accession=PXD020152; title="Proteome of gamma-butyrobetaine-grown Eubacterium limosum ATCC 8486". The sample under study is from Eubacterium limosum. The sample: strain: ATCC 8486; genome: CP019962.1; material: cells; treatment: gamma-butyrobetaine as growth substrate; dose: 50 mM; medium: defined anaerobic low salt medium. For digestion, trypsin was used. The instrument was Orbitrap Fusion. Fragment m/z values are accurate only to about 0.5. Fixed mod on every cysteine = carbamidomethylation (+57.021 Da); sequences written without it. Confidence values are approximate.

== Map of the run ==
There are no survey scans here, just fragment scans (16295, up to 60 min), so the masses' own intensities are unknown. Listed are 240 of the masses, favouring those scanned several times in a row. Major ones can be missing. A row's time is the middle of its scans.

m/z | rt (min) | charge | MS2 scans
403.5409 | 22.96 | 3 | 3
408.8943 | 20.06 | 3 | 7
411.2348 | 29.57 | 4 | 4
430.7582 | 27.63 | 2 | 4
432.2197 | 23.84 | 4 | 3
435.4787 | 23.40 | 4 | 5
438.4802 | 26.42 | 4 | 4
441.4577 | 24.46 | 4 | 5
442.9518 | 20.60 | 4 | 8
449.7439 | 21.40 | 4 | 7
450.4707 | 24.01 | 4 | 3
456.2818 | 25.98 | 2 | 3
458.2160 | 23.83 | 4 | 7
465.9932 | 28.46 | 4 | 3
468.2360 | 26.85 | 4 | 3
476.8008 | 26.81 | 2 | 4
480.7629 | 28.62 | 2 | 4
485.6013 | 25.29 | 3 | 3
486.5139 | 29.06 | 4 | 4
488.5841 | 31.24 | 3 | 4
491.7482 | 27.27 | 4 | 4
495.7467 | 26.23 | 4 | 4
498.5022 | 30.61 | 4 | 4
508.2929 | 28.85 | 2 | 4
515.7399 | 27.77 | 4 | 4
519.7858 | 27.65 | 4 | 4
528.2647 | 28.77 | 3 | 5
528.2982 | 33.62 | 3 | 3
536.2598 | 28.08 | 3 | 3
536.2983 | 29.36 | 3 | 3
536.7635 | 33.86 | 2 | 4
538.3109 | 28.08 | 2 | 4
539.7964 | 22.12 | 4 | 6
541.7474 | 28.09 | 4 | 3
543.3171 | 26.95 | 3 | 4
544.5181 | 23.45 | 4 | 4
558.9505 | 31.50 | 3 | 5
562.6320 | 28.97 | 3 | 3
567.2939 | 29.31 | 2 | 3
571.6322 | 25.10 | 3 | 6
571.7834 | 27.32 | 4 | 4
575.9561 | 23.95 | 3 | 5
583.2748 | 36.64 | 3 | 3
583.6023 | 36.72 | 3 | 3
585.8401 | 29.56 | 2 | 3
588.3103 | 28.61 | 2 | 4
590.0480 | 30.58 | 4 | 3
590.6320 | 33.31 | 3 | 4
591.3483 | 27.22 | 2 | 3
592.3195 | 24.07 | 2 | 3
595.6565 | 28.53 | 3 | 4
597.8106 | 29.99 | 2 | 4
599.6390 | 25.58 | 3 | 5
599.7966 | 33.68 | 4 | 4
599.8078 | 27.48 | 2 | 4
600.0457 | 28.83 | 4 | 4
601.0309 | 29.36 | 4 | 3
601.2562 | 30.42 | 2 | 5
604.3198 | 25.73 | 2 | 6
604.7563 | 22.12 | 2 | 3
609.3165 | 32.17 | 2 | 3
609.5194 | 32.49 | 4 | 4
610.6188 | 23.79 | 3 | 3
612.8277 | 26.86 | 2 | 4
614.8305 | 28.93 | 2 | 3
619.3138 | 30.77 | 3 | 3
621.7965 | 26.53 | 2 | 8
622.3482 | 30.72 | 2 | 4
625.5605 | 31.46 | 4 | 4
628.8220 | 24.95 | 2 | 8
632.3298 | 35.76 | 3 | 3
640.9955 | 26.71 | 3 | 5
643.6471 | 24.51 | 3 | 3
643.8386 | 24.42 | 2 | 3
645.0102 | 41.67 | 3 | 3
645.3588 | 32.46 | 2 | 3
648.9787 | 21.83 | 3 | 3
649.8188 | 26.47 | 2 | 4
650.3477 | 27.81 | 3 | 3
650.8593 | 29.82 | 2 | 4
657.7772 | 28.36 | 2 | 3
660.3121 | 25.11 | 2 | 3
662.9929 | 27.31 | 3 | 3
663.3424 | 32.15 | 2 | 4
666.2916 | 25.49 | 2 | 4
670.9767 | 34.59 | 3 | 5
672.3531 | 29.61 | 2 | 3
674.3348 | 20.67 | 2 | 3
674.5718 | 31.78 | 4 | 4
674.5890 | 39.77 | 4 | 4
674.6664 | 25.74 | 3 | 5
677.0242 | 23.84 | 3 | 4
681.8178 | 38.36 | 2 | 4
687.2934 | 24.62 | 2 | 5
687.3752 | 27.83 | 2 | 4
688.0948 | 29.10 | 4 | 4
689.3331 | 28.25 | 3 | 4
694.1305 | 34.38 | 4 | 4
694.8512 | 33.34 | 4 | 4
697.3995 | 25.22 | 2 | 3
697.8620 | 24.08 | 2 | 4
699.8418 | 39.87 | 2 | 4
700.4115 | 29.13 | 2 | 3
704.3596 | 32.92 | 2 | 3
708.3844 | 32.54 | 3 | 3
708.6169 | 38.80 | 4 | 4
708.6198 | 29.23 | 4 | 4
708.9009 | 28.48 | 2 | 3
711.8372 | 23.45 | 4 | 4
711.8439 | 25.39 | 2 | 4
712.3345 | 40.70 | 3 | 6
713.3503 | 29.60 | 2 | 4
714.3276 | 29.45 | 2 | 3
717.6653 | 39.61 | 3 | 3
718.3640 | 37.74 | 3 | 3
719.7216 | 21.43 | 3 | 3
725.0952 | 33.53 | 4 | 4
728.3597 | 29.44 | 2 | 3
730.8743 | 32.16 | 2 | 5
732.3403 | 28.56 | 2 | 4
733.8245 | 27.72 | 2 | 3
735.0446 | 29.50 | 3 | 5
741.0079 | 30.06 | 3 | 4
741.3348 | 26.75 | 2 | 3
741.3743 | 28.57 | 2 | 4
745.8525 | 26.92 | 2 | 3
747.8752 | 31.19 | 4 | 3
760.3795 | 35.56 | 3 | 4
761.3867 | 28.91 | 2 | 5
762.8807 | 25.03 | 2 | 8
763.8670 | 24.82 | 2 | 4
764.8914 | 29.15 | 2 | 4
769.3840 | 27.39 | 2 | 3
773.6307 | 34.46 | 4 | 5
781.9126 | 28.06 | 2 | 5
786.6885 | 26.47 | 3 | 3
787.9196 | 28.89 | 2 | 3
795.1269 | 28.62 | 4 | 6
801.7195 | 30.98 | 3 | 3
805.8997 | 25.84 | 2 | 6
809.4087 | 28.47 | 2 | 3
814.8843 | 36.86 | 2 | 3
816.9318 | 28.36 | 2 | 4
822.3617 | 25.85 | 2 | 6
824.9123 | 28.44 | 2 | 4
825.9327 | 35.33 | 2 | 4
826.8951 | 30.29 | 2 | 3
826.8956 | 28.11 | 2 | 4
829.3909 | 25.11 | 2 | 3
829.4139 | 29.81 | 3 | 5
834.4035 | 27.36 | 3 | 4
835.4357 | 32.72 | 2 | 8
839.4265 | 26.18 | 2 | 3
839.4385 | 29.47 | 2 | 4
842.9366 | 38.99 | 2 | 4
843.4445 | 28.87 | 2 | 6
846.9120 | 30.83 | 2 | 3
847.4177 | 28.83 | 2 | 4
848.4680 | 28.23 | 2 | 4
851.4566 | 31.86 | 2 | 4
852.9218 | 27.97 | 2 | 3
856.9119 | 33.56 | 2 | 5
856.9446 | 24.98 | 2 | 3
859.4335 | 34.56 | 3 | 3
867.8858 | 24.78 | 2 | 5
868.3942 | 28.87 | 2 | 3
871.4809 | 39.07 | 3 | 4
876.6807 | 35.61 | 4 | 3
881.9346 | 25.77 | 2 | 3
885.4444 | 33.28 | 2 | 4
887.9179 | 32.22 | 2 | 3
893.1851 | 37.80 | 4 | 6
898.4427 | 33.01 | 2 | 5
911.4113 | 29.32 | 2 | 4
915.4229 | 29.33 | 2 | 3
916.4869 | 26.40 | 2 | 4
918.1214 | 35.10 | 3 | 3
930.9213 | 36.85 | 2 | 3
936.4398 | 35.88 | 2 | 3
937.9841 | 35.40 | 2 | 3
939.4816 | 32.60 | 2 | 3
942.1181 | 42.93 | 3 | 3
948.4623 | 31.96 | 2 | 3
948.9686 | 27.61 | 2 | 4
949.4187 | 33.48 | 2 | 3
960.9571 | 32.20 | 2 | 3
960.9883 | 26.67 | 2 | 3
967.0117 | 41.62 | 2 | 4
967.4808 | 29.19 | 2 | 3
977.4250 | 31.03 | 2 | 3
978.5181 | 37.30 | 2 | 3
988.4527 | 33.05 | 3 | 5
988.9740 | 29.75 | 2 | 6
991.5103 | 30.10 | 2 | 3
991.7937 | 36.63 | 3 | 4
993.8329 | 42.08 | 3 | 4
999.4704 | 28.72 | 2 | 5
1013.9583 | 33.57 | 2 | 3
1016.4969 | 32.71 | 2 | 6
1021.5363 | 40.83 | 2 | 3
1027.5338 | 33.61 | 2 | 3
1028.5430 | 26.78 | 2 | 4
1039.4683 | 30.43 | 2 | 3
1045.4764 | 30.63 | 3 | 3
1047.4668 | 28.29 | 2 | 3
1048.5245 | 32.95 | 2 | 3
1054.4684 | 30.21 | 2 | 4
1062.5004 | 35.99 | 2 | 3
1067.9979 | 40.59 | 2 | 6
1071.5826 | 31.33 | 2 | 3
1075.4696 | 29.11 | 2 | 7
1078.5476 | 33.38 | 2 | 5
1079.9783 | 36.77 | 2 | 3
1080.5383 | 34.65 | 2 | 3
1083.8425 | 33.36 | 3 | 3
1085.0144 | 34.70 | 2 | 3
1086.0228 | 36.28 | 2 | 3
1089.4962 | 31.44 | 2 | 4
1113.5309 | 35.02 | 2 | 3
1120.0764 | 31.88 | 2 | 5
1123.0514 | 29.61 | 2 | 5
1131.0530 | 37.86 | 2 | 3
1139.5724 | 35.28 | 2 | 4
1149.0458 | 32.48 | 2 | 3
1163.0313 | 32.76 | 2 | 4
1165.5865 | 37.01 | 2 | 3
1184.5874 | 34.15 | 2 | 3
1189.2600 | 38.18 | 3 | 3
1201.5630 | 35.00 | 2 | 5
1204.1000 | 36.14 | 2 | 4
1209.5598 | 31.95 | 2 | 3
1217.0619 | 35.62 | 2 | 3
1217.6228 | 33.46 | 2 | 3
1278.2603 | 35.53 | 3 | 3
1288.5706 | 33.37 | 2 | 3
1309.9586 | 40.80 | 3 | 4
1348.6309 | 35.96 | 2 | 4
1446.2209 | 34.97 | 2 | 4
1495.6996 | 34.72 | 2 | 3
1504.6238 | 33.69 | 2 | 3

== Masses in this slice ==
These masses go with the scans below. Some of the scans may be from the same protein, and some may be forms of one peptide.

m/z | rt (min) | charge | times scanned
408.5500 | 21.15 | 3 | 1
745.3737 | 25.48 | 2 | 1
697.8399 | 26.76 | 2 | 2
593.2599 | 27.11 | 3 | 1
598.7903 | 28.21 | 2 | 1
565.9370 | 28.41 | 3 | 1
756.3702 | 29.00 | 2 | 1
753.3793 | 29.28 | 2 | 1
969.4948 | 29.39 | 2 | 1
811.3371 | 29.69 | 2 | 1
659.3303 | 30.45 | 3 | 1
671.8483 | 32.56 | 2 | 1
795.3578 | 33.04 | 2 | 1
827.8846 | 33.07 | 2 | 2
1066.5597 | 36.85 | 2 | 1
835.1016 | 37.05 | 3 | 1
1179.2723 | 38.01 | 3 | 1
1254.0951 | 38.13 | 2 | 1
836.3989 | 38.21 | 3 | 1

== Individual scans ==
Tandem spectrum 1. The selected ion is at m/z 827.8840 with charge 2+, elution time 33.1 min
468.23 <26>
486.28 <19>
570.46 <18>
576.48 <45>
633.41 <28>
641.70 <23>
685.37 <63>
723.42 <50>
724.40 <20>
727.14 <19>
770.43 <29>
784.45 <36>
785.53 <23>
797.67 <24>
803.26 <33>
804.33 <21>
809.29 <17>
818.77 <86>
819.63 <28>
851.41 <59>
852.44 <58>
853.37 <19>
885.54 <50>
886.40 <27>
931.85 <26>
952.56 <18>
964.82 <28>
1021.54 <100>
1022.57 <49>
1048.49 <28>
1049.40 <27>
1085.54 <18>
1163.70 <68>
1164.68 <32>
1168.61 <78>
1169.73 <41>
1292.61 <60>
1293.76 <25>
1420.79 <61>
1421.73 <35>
Call: AYGAEDYTVDFLYK
Match probability: 99%
Identified fragments: p-H2O++ at 818.77, y9 at 1163.70, y5 at 685.37, y12 at 1420.79, y10 at 1292.61, y7 at 885.54, y6 at 784.45, y12 isotope at 1421.73, y9 isotope at 1164.68, b7 at 770.43, y8 at 1048.49, y7 isotope at 886.40, y10 isotope at 1293.76, y6 isotope at 785.53, b10 at 1085.54, y4 at 570.46, b9-H2O at 952.56

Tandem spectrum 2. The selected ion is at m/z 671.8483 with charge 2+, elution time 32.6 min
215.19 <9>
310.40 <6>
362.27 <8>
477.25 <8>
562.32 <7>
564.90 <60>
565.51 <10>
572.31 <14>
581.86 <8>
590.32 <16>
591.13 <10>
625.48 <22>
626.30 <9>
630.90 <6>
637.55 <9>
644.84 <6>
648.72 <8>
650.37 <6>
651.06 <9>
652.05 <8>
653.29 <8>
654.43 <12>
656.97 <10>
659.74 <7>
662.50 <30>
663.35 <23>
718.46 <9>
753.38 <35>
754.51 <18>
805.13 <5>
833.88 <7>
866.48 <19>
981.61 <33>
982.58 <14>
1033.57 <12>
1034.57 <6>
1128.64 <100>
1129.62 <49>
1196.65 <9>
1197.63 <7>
Call: TLFDIQSDIYK
Match probability: 99%
Identified fragments: y9 at 1128.64, y9++ at 564.90, y9 isotope at 1129.62, y6 at 753.38, y8 at 981.61, y5 at 625.48, y7 at 866.48, y6 isotope at 754.51, b5 at 590.32, y8 isotope at 982.58, b5-H2O at 572.31, b9 at 1033.57, b10 at 1196.65, b2 at 215.19, b6 at 718.46, y5 isotope at 626.30, b4 at 477.25, b3 at 362.27, a5 at 562.32, b10 isotope at 1197.63, b9 isotope at 1034.57, y2 at 310.40

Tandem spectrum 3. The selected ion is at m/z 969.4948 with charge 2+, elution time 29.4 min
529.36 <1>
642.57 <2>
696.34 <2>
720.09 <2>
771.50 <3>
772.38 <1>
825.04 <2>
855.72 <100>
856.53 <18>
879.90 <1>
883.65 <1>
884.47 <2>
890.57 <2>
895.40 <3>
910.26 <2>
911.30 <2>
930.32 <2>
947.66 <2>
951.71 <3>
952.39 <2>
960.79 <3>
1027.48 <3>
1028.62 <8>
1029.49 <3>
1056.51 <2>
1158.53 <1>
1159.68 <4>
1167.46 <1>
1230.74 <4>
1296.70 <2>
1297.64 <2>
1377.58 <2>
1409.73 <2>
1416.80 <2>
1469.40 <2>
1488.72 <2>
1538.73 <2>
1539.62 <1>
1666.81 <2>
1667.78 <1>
Call: DIPPVTDTQSLEIEQPR
Match probability: 99%
Identified fragments: y15++ at 855.72, y6 at 771.50, p-H2O++ at 960.79, b14 at 1538.73, y5 at 642.57, y7 at 884.47, b12 at 1296.70, y4 at 529.36, b14 isotope at 1539.62, y6 isotope at 772.38

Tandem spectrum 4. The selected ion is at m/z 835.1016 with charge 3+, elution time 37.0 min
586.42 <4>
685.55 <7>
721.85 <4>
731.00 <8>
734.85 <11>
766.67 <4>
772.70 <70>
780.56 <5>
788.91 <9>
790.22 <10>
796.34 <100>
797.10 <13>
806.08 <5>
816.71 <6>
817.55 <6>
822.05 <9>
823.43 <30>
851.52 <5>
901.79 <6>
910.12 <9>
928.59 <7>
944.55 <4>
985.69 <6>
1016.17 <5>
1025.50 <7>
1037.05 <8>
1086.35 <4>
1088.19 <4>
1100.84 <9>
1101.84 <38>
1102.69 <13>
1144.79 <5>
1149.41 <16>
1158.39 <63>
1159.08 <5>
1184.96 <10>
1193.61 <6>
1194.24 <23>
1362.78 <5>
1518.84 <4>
Call: TIEELVGTTVGYVGVGPDREELAV
Match probability: 99%
Identified fragments: b22++ at 1158.39, b21++ at 1101.84, b22-H2O++ at 1149.41, b23-H2O++ at 1184.96, b11 at 1100.84, y16-H2O++ at 822.05, y18++ at 910.12, b16++ at 788.91, y14++ at 731.00, b20++ at 1037.05, b6 at 685.55, y8 at 928.59, y9 at 985.69, b13 at 1362.78, y20++ at 1016.17, y15++ at 780.56, b9 at 944.55, b15 at 1518.84, b5 at 586.42

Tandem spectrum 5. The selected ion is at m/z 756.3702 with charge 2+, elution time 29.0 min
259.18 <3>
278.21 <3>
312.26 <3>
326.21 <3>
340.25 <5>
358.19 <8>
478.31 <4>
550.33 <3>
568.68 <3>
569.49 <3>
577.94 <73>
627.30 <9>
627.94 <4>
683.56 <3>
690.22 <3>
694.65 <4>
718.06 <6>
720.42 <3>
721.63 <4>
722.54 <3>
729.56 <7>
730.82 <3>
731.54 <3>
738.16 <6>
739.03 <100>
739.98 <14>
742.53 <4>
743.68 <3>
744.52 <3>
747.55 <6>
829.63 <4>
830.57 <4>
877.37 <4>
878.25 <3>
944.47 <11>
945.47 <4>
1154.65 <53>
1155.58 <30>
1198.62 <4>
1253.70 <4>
Call: EEVPIDSSYTIMK
Match probability: 99%
Identified fragments: y10++ at 577.94, y10 at 1154.65, y10 isotope at 1155.58, y8 at 944.47, y11++ at 627.30, b3 at 358.19, p-H2O++ at 747.55, b3-H2O at 340.25, y8 isotope at 945.47, y6 at 742.53, y11 at 1253.70, b5-H2O at 550.33, b2 at 259.18, y2 at 278.21

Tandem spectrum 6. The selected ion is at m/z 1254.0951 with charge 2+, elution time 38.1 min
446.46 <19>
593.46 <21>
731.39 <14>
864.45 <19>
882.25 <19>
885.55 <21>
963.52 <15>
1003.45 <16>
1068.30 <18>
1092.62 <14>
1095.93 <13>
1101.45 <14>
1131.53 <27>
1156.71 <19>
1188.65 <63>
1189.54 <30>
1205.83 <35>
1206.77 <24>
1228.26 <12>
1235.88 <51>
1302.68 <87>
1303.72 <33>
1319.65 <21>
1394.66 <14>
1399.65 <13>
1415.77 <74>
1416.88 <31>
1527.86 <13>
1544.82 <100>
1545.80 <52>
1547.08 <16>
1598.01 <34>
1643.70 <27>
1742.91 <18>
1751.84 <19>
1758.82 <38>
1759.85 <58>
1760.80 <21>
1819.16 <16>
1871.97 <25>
Call: SNAVTYIDVELNSSEEYFEAVK
Match probability: 99%
Identified fragments: y13 at 1544.82, y11 at 1302.68, y12 at 1415.77, y10 at 1188.65, y13 isotope at 1545.80, y15 at 1758.82, b11 at 1205.83, y11 isotope at 1303.72, y12 isotope at 1416.88, y10 isotope at 1189.54, y16 at 1871.97, b11 isotope at 1206.77, y5 at 593.46, b12 at 1319.65, y7 at 885.55, y4 at 446.46, b16 at 1751.84, b8 at 864.45, b9 at 963.52, b10 at 1092.62, b7-H2O at 731.39, y9 at 1101.45, y13-NH3 at 1527.86

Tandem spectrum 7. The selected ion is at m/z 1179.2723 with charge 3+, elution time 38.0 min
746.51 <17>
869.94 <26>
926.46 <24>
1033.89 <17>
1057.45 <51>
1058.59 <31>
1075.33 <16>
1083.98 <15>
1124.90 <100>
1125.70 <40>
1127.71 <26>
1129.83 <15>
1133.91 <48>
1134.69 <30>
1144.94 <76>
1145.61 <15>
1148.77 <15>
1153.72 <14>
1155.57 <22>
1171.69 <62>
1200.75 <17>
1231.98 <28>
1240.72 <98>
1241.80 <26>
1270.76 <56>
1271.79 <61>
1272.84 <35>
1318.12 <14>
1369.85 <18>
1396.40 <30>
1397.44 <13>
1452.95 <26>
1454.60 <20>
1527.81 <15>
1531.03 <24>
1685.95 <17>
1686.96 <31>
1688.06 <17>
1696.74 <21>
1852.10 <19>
Call: LHLIPSGIFNEGGECLIGTGTVVNPDVLEDEIK
Match probability: 90%
Identified fragments: b22-H2O++ at 1124.90, y10 at 1171.69, y11 at 1270.76, y9 at 1057.45, b22++ at 1133.91, y9 isotope at 1058.59, b17++ at 926.46, y12 at 1369.85, y6 at 746.51, b20++ at 1033.89, y16 at 1685.95, b21-H2O++ at 1075.33, y21++ at 1129.83, b21++ at 1083.98, y14 at 1527.81, y10-H2O at 1153.72

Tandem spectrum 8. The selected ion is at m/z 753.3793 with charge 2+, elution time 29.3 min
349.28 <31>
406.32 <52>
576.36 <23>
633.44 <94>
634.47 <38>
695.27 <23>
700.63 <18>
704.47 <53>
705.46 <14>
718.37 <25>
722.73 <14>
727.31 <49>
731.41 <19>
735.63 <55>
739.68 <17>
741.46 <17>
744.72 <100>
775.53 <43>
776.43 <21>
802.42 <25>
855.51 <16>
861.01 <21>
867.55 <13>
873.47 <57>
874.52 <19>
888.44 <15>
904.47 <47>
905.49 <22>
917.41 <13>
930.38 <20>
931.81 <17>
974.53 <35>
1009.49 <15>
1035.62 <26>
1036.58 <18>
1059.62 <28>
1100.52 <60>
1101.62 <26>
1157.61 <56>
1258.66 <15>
Call: LDELMEAAGGIGTTK
Match probability: 99%
Identified fragments: p-H2O++ at 744.72, y7 at 633.44, b11 at 1100.52, b8 at 873.47, b12 at 1157.61, y8 at 704.47, y4 at 406.32, y10 at 904.47, y9 at 775.53, y7 isotope at 634.47, y3 at 349.28, b11 isotope at 1101.62, y11 at 1035.62, b7 at 802.42, y6 at 576.36, y10 isotope at 905.49, y9 isotope at 776.43, b9 at 930.38, b6 at 731.41, b8 isotope at 874.52, y11 isotope at 1036.58, b8-H2O at 855.51, b13 at 1258.66, y8 isotope at 705.46

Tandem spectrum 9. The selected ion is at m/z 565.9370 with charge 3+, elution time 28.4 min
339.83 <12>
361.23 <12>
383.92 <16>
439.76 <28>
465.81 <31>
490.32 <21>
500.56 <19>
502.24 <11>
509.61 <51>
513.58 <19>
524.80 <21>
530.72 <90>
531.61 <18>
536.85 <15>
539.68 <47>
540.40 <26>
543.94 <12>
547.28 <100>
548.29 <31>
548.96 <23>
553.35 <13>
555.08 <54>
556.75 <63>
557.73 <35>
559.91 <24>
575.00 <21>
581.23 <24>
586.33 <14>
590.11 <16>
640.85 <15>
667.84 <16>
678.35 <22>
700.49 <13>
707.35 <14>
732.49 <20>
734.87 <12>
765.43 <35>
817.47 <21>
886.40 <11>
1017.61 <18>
Call: TDKPMIMISMGEEGR at M+1
Match probability: 99%
Identified fragments: y5 at 547.28, b9++ at 509.61, y7 at 765.43, b8++ at 465.81, y5 isotope at 548.29, y8++ at 439.76, p-H2O+++ at 559.91, y6 at 678.35, b7 at 817.47, y4 at 490.32, b10++ at 575.00, b13++ at 732.49, b9-H2O++ at 500.56, b9 at 1017.61, b12++ at 667.84, y3 at 361.23, y6++ at 339.83

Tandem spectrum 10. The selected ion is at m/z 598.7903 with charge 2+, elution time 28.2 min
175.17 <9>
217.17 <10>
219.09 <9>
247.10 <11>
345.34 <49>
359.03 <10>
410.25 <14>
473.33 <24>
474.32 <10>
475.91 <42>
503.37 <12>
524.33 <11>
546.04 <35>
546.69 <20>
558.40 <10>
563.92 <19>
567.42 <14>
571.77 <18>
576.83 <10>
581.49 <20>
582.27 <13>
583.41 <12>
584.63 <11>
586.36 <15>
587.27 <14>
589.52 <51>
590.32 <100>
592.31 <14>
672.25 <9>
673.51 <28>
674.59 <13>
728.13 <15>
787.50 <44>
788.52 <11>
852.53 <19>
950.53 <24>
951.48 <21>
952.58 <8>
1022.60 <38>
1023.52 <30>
Call: DMYNSLQGIR
Match probability: 99%
Identified fragments: p-H2O++ at 589.52, y3 at 345.34, y7 at 787.50, y8++ at 475.91, b9 at 1022.60, b9 isotope at 1023.52, y6 at 673.51, y4 at 473.33, y8 at 950.53, b7 at 852.53, y5 at 586.36, b3 at 410.25, y6 isotope at 674.59, b2 at 247.10, y7 isotope at 788.52, b4 at 524.33, y4 isotope at 474.32, y1 at 175.17, a2 at 219.09

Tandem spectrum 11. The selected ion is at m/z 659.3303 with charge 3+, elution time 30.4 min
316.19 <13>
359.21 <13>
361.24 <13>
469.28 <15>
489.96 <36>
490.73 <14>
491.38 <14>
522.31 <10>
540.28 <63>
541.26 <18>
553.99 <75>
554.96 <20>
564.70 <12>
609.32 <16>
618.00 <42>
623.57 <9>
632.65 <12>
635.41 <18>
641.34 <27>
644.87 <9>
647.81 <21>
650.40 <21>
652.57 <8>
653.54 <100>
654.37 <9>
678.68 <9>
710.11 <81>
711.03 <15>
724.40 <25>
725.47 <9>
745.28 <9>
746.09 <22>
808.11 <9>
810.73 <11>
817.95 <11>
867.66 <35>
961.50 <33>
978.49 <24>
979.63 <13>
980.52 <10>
Call: EIDEALAQKPDYLEWR
Match probability: 99%
Identified fragments: y11++ at 710.11, y8++ at 553.99, b5-H2O or y13+++ at 540.28, y9++ at 618.00, y7++ or y3 at 489.96, y14++ at 867.66, y7-NH3 at 961.50, b7-H2O at 724.40, y7 at 978.49, b4-H2O at 469.28, y7 isotope at 979.63, y2 at 361.24, b7-H2O isotope at 725.47, y12++ at 745.28

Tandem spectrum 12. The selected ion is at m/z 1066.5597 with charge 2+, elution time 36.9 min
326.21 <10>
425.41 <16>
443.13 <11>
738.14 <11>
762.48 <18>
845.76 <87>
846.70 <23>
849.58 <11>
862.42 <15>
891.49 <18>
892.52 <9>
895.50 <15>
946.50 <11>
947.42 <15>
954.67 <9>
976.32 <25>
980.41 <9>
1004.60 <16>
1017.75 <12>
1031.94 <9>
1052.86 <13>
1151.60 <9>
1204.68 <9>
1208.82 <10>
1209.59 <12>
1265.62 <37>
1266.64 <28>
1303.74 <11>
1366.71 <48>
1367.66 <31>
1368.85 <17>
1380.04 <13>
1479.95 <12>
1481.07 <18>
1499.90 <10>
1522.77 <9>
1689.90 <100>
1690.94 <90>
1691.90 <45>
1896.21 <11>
Call: ELTVPIITGGFIETEEEVR
Match probability: 99%
Identified fragments: y15 at 1689.90, y15 isotope at 1690.94, y15++ at 845.76, y12 at 1366.71, y11 at 1265.62, y12 isotope at 1367.66, y11 isotope at 1266.64, y7 at 891.49, y6 at 762.48, y8 at 1004.60, b4-H2O at 425.41, y13 at 1479.95, b8-H2O at 849.58, b3-H2O at 326.21, y10 at 1208.82, y9 at 1151.60, y7 isotope at 892.52

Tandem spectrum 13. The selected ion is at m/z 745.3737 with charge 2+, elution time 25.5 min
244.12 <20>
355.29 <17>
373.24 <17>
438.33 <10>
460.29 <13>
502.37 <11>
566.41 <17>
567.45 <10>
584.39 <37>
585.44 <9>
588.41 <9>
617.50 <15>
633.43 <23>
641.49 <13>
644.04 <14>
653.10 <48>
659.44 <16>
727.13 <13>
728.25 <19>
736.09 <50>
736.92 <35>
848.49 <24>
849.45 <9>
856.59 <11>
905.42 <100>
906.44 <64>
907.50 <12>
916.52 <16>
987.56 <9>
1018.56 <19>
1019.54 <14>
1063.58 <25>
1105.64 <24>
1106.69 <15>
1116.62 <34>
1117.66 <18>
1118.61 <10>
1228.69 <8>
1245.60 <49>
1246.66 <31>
Call: ANQLFQEAQNAQK
Match probability: 90%
Other candidates: AIAQSIGSQMEEPK at M+1 (confidence 5%)
Identified fragments (best match): p-H2O++ at 736.09, y11++ at 653.10, y9 at 1063.58, y6 at 659.44, y8 at 916.52, y11-H2O++ at 644.04, y4 at 460.29, y5 at 588.41

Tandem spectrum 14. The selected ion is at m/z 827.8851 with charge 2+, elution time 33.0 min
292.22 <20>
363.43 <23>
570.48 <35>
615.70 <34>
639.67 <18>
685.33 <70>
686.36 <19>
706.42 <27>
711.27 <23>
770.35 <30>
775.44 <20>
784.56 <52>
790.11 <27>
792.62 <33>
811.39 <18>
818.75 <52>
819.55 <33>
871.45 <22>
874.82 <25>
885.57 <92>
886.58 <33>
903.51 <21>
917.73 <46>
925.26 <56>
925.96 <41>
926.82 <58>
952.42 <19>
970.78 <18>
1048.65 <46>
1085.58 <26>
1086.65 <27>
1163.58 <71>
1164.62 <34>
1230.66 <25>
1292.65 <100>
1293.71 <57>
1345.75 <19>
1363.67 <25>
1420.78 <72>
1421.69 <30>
Same precursor as scan 1 and at about the same time. Recurring here: scan 1's y4, y5, y6, y7, y8, y9, y10 and y12.
Call: AYGAEDYTVDFLYK
Match probability: 99%
Identified fragments: y10 at 1292.65, y7 at 885.57, y12 at 1420.78, y9 at 1163.58, y5 at 685.33, y10 isotope at 1293.71, p-H2O++ at 818.75, y6 at 784.56, y8 at 1048.65, y4 at 570.48, y9 isotope at 1164.62, y13++ at 792.62, y7 isotope at 886.58, y12 isotope at 1421.69, b7 at 770.35, b10 at 1085.58, y11 at 1363.67, y12++ at 711.27, b4 at 363.43, b8 at 871.45, b3 at 292.22, y5 isotope at 686.36, b12 or y11-H2O at 1345.75, b9-H2O at 952.42

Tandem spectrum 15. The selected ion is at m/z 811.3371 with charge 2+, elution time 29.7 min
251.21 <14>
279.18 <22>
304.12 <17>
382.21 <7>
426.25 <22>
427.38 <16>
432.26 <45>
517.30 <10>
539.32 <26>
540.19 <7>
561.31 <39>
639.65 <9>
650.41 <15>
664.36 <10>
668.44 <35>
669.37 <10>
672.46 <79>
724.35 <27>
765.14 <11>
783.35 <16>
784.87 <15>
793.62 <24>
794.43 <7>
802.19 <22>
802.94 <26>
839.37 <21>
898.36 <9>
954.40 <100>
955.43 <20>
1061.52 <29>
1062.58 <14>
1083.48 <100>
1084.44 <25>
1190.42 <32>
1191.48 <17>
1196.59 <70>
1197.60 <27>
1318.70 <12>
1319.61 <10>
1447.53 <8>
Call: DYFLEDDYEQER
Match probability: 99%
Identified fragments: y8 at 1083.48, y7 at 954.40, y10++ at 672.46, y9 at 1196.59, y3 at 432.26, y4 at 561.31, b5 at 668.44, b9 at 1190.42, b8 at 1061.52, y9 isotope at 1197.60, y5 at 724.35, b4 at 539.32, y8 isotope at 1084.44, p-H2O++ at 802.19, b2 at 279.18, b3 at 426.25, y6 at 839.37, y7 isotope at 955.43, y2 at 304.12, b9 isotope at 1191.48, b6 at 783.35, b5-H2O at 650.41, a2 at 251.21, b8 isotope at 1062.58, b10 at 1318.70, b5 isotope at 669.37, b10 isotope at 1319.61, b7 at 898.36, b11 at 1447.53, b4 isotope at 540.19

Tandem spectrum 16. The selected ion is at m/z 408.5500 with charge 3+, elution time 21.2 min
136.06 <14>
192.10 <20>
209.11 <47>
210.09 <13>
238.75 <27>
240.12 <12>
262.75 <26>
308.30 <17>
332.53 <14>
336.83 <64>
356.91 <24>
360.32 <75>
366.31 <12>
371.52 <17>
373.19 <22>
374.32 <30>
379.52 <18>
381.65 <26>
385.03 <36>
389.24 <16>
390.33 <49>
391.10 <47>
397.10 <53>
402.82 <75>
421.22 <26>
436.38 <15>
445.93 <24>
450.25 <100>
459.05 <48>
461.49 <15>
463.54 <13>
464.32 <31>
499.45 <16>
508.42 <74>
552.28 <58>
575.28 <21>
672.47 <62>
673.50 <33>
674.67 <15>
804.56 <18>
Call: AHVLMPYHQK
Match probability: 99%
Identified fragments: y8++ at 508.42, y5++ at 336.83, y5 at 672.47, b5 at 552.28, y7++ at 459.05, b2 at 209.11, y9+++ at 385.03, y5 isotope at 673.50, b4 at 421.22, y4 at 575.28, b3 at 308.30, Y immonium at 136.06

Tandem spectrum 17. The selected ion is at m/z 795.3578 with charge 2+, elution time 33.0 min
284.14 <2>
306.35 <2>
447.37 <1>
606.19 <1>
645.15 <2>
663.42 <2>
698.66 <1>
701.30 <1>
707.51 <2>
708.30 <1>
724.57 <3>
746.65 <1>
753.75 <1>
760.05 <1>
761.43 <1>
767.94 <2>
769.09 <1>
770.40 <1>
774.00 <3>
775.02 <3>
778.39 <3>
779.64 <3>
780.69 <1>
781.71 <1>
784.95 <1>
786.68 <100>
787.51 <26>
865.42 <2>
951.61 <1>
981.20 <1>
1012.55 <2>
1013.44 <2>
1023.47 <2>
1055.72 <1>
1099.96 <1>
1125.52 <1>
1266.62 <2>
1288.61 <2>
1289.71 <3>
Call: unknown

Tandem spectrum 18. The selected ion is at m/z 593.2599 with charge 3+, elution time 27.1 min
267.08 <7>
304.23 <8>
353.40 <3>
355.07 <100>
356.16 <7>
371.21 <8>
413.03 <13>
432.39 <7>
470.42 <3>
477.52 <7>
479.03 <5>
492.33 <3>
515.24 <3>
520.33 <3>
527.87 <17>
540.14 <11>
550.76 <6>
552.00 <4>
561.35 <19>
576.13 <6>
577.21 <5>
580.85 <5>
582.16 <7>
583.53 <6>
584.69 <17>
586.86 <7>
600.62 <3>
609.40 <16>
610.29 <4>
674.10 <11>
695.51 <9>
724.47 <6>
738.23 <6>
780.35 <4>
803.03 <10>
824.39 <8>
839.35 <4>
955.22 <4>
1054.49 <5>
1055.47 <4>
Against scan 15, the neutral mass is about 156.10 Da heavier. Recurring here: scan 15's y2, y3, y4, y5 and y6. Shifted by that mass: scan 15's b3 to 582.16 (b4 here), b4 to 695.51 (b5 here), b5 to 824.39 (b6 here), b7 to 1054.49 (b8 here).
Call: RDYFLEDDYEQER
Match probability: 99%
Identified fragments: y4 at 561.35, b8++ at 527.87, b9++ at 609.40, b6++ at 413.03, b10++ at 674.10, b5 at 695.51, b6 at 824.39, y2 at 304.23, y3 at 432.39, b4 at 582.16, y5 at 724.47, b8 at 1054.49, b8 isotope at 1055.47, y6 at 839.35, b7++ at 470.42

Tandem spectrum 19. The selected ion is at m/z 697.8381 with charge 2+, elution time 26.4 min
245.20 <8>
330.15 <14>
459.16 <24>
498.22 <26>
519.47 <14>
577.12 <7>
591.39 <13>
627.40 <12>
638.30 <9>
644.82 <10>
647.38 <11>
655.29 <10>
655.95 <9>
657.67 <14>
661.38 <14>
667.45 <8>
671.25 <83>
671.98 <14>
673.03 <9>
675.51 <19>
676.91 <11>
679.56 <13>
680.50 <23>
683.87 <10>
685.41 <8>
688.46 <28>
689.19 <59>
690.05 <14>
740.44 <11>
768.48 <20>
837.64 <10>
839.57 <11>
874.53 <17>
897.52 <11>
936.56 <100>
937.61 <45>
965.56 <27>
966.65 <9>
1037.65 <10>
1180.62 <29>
Call: VDDEPVLETYSK
Match probability: 99%
Identified fragments: y8 at 936.56, p-H2O++ at 689.19, y8 isotope at 937.61, y10 at 1180.62, y4 at 498.22, b4 at 459.16, b7 at 768.48, b3 at 330.15, y5 at 627.40, b8 at 897.52, y6 at 740.44, y7 at 839.57, b6 at 655.29

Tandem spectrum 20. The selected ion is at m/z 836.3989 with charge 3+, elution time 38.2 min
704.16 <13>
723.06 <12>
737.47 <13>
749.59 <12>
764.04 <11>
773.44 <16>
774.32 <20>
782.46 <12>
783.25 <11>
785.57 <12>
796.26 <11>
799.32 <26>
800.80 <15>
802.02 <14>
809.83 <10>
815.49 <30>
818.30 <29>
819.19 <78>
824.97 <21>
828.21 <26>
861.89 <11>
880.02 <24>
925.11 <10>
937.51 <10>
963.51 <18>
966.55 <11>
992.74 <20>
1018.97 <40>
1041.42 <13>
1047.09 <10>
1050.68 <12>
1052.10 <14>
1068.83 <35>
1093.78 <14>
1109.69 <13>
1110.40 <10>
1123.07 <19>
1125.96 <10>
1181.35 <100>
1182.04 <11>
Call: SNAVTYIDVELNSSEEYFEAVK
Match probability: 60%
Identified fragments: b21++ at 1181.35, y18++ at 1068.83, y15++ at 880.02, b9 at 963.51, b13++ at 704.16

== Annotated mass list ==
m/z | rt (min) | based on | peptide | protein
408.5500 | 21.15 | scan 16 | AHVLMPYHQK | purA
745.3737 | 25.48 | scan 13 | ANQLFQEAQNAQK | UPF0182 protein B2M23_04895 (A0AAC9W2D0)
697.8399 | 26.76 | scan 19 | VDDEPVLETYSK | UPF0182 protein B2M23_04895 (A0AAC9W2D0)
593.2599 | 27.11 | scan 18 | RDYFLEDDYEQER | aroD
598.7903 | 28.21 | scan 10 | DMYNSLQGIR | UPF0182 protein B2M23_04895 (A0AAC9W2D0)
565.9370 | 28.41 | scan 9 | TDKPMIMISMGEEGR at M+1 | aroD
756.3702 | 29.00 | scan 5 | EEVPIDSSYTIMK | UPF0182 protein B2M23_04895 (A0AAC9W2D0)
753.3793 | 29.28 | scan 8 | LDELMEAAGGIGTTK | purA
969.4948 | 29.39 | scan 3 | DIPPVTDTQSLEIEQPR | UPF0182 protein B2M23_04895 (A0AAC9W2D0)
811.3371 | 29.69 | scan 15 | DYFLEDDYEQER | aroD
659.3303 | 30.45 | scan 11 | EIDEALAQKPDYLEWR | aroD
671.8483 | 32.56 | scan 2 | TLFDIQSDIYK | UPF0182 protein B2M23_04895 (A0AAC9W2D0)
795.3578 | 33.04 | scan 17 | no label | -
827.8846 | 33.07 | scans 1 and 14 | AYGAEDYTVDFLYK | purA
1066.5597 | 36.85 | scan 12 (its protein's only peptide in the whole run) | ELTVPIITGGFIETEEEVR | Antiterminator (A0AAC9QVP4) (rests on one peptide)
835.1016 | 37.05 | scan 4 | TIEELVGTTVGYVGVGPDREELAV | purA
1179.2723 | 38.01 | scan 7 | LHLIPSGIFNEGGECLIGTGTVVNPDVLEDEIK | purA
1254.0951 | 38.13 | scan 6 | SNAVTYIDVELNSSEEYFEAVK | aroD
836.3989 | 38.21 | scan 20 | SNAVTYIDVELNSSEEYFEAVK (uncertain) | aroD, if the peptide is right

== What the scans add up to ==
- Scans 1, 4, 7, 8, 14 and 16: 5 peptides of Adenylosuccinate synthetase (purA, A0AAC9QTB4). These scans cover residues 52-84, 102-126, 170-183 and 398-421 of its 421 residues.
- Scans 2, 3, 5, 10, 13 and 19: 6 peptides of UPF0182 protein B2M23_04895 (B2M23_04895, A0AAC9W2D0). These scans cover residues 372-381, 455-471, 621-632, 657-667, 696-708 and 881-893 of its 924 residues.
- Scans 6, 9, 11, 15 and 18: 5 peptides of 3-dehydroquinate dehydratase (aroD, A0ABT5UUH1). These scans cover residues 24-52, 95-116 and 183-197 of its 238 residues. Scan 20 may belong here too.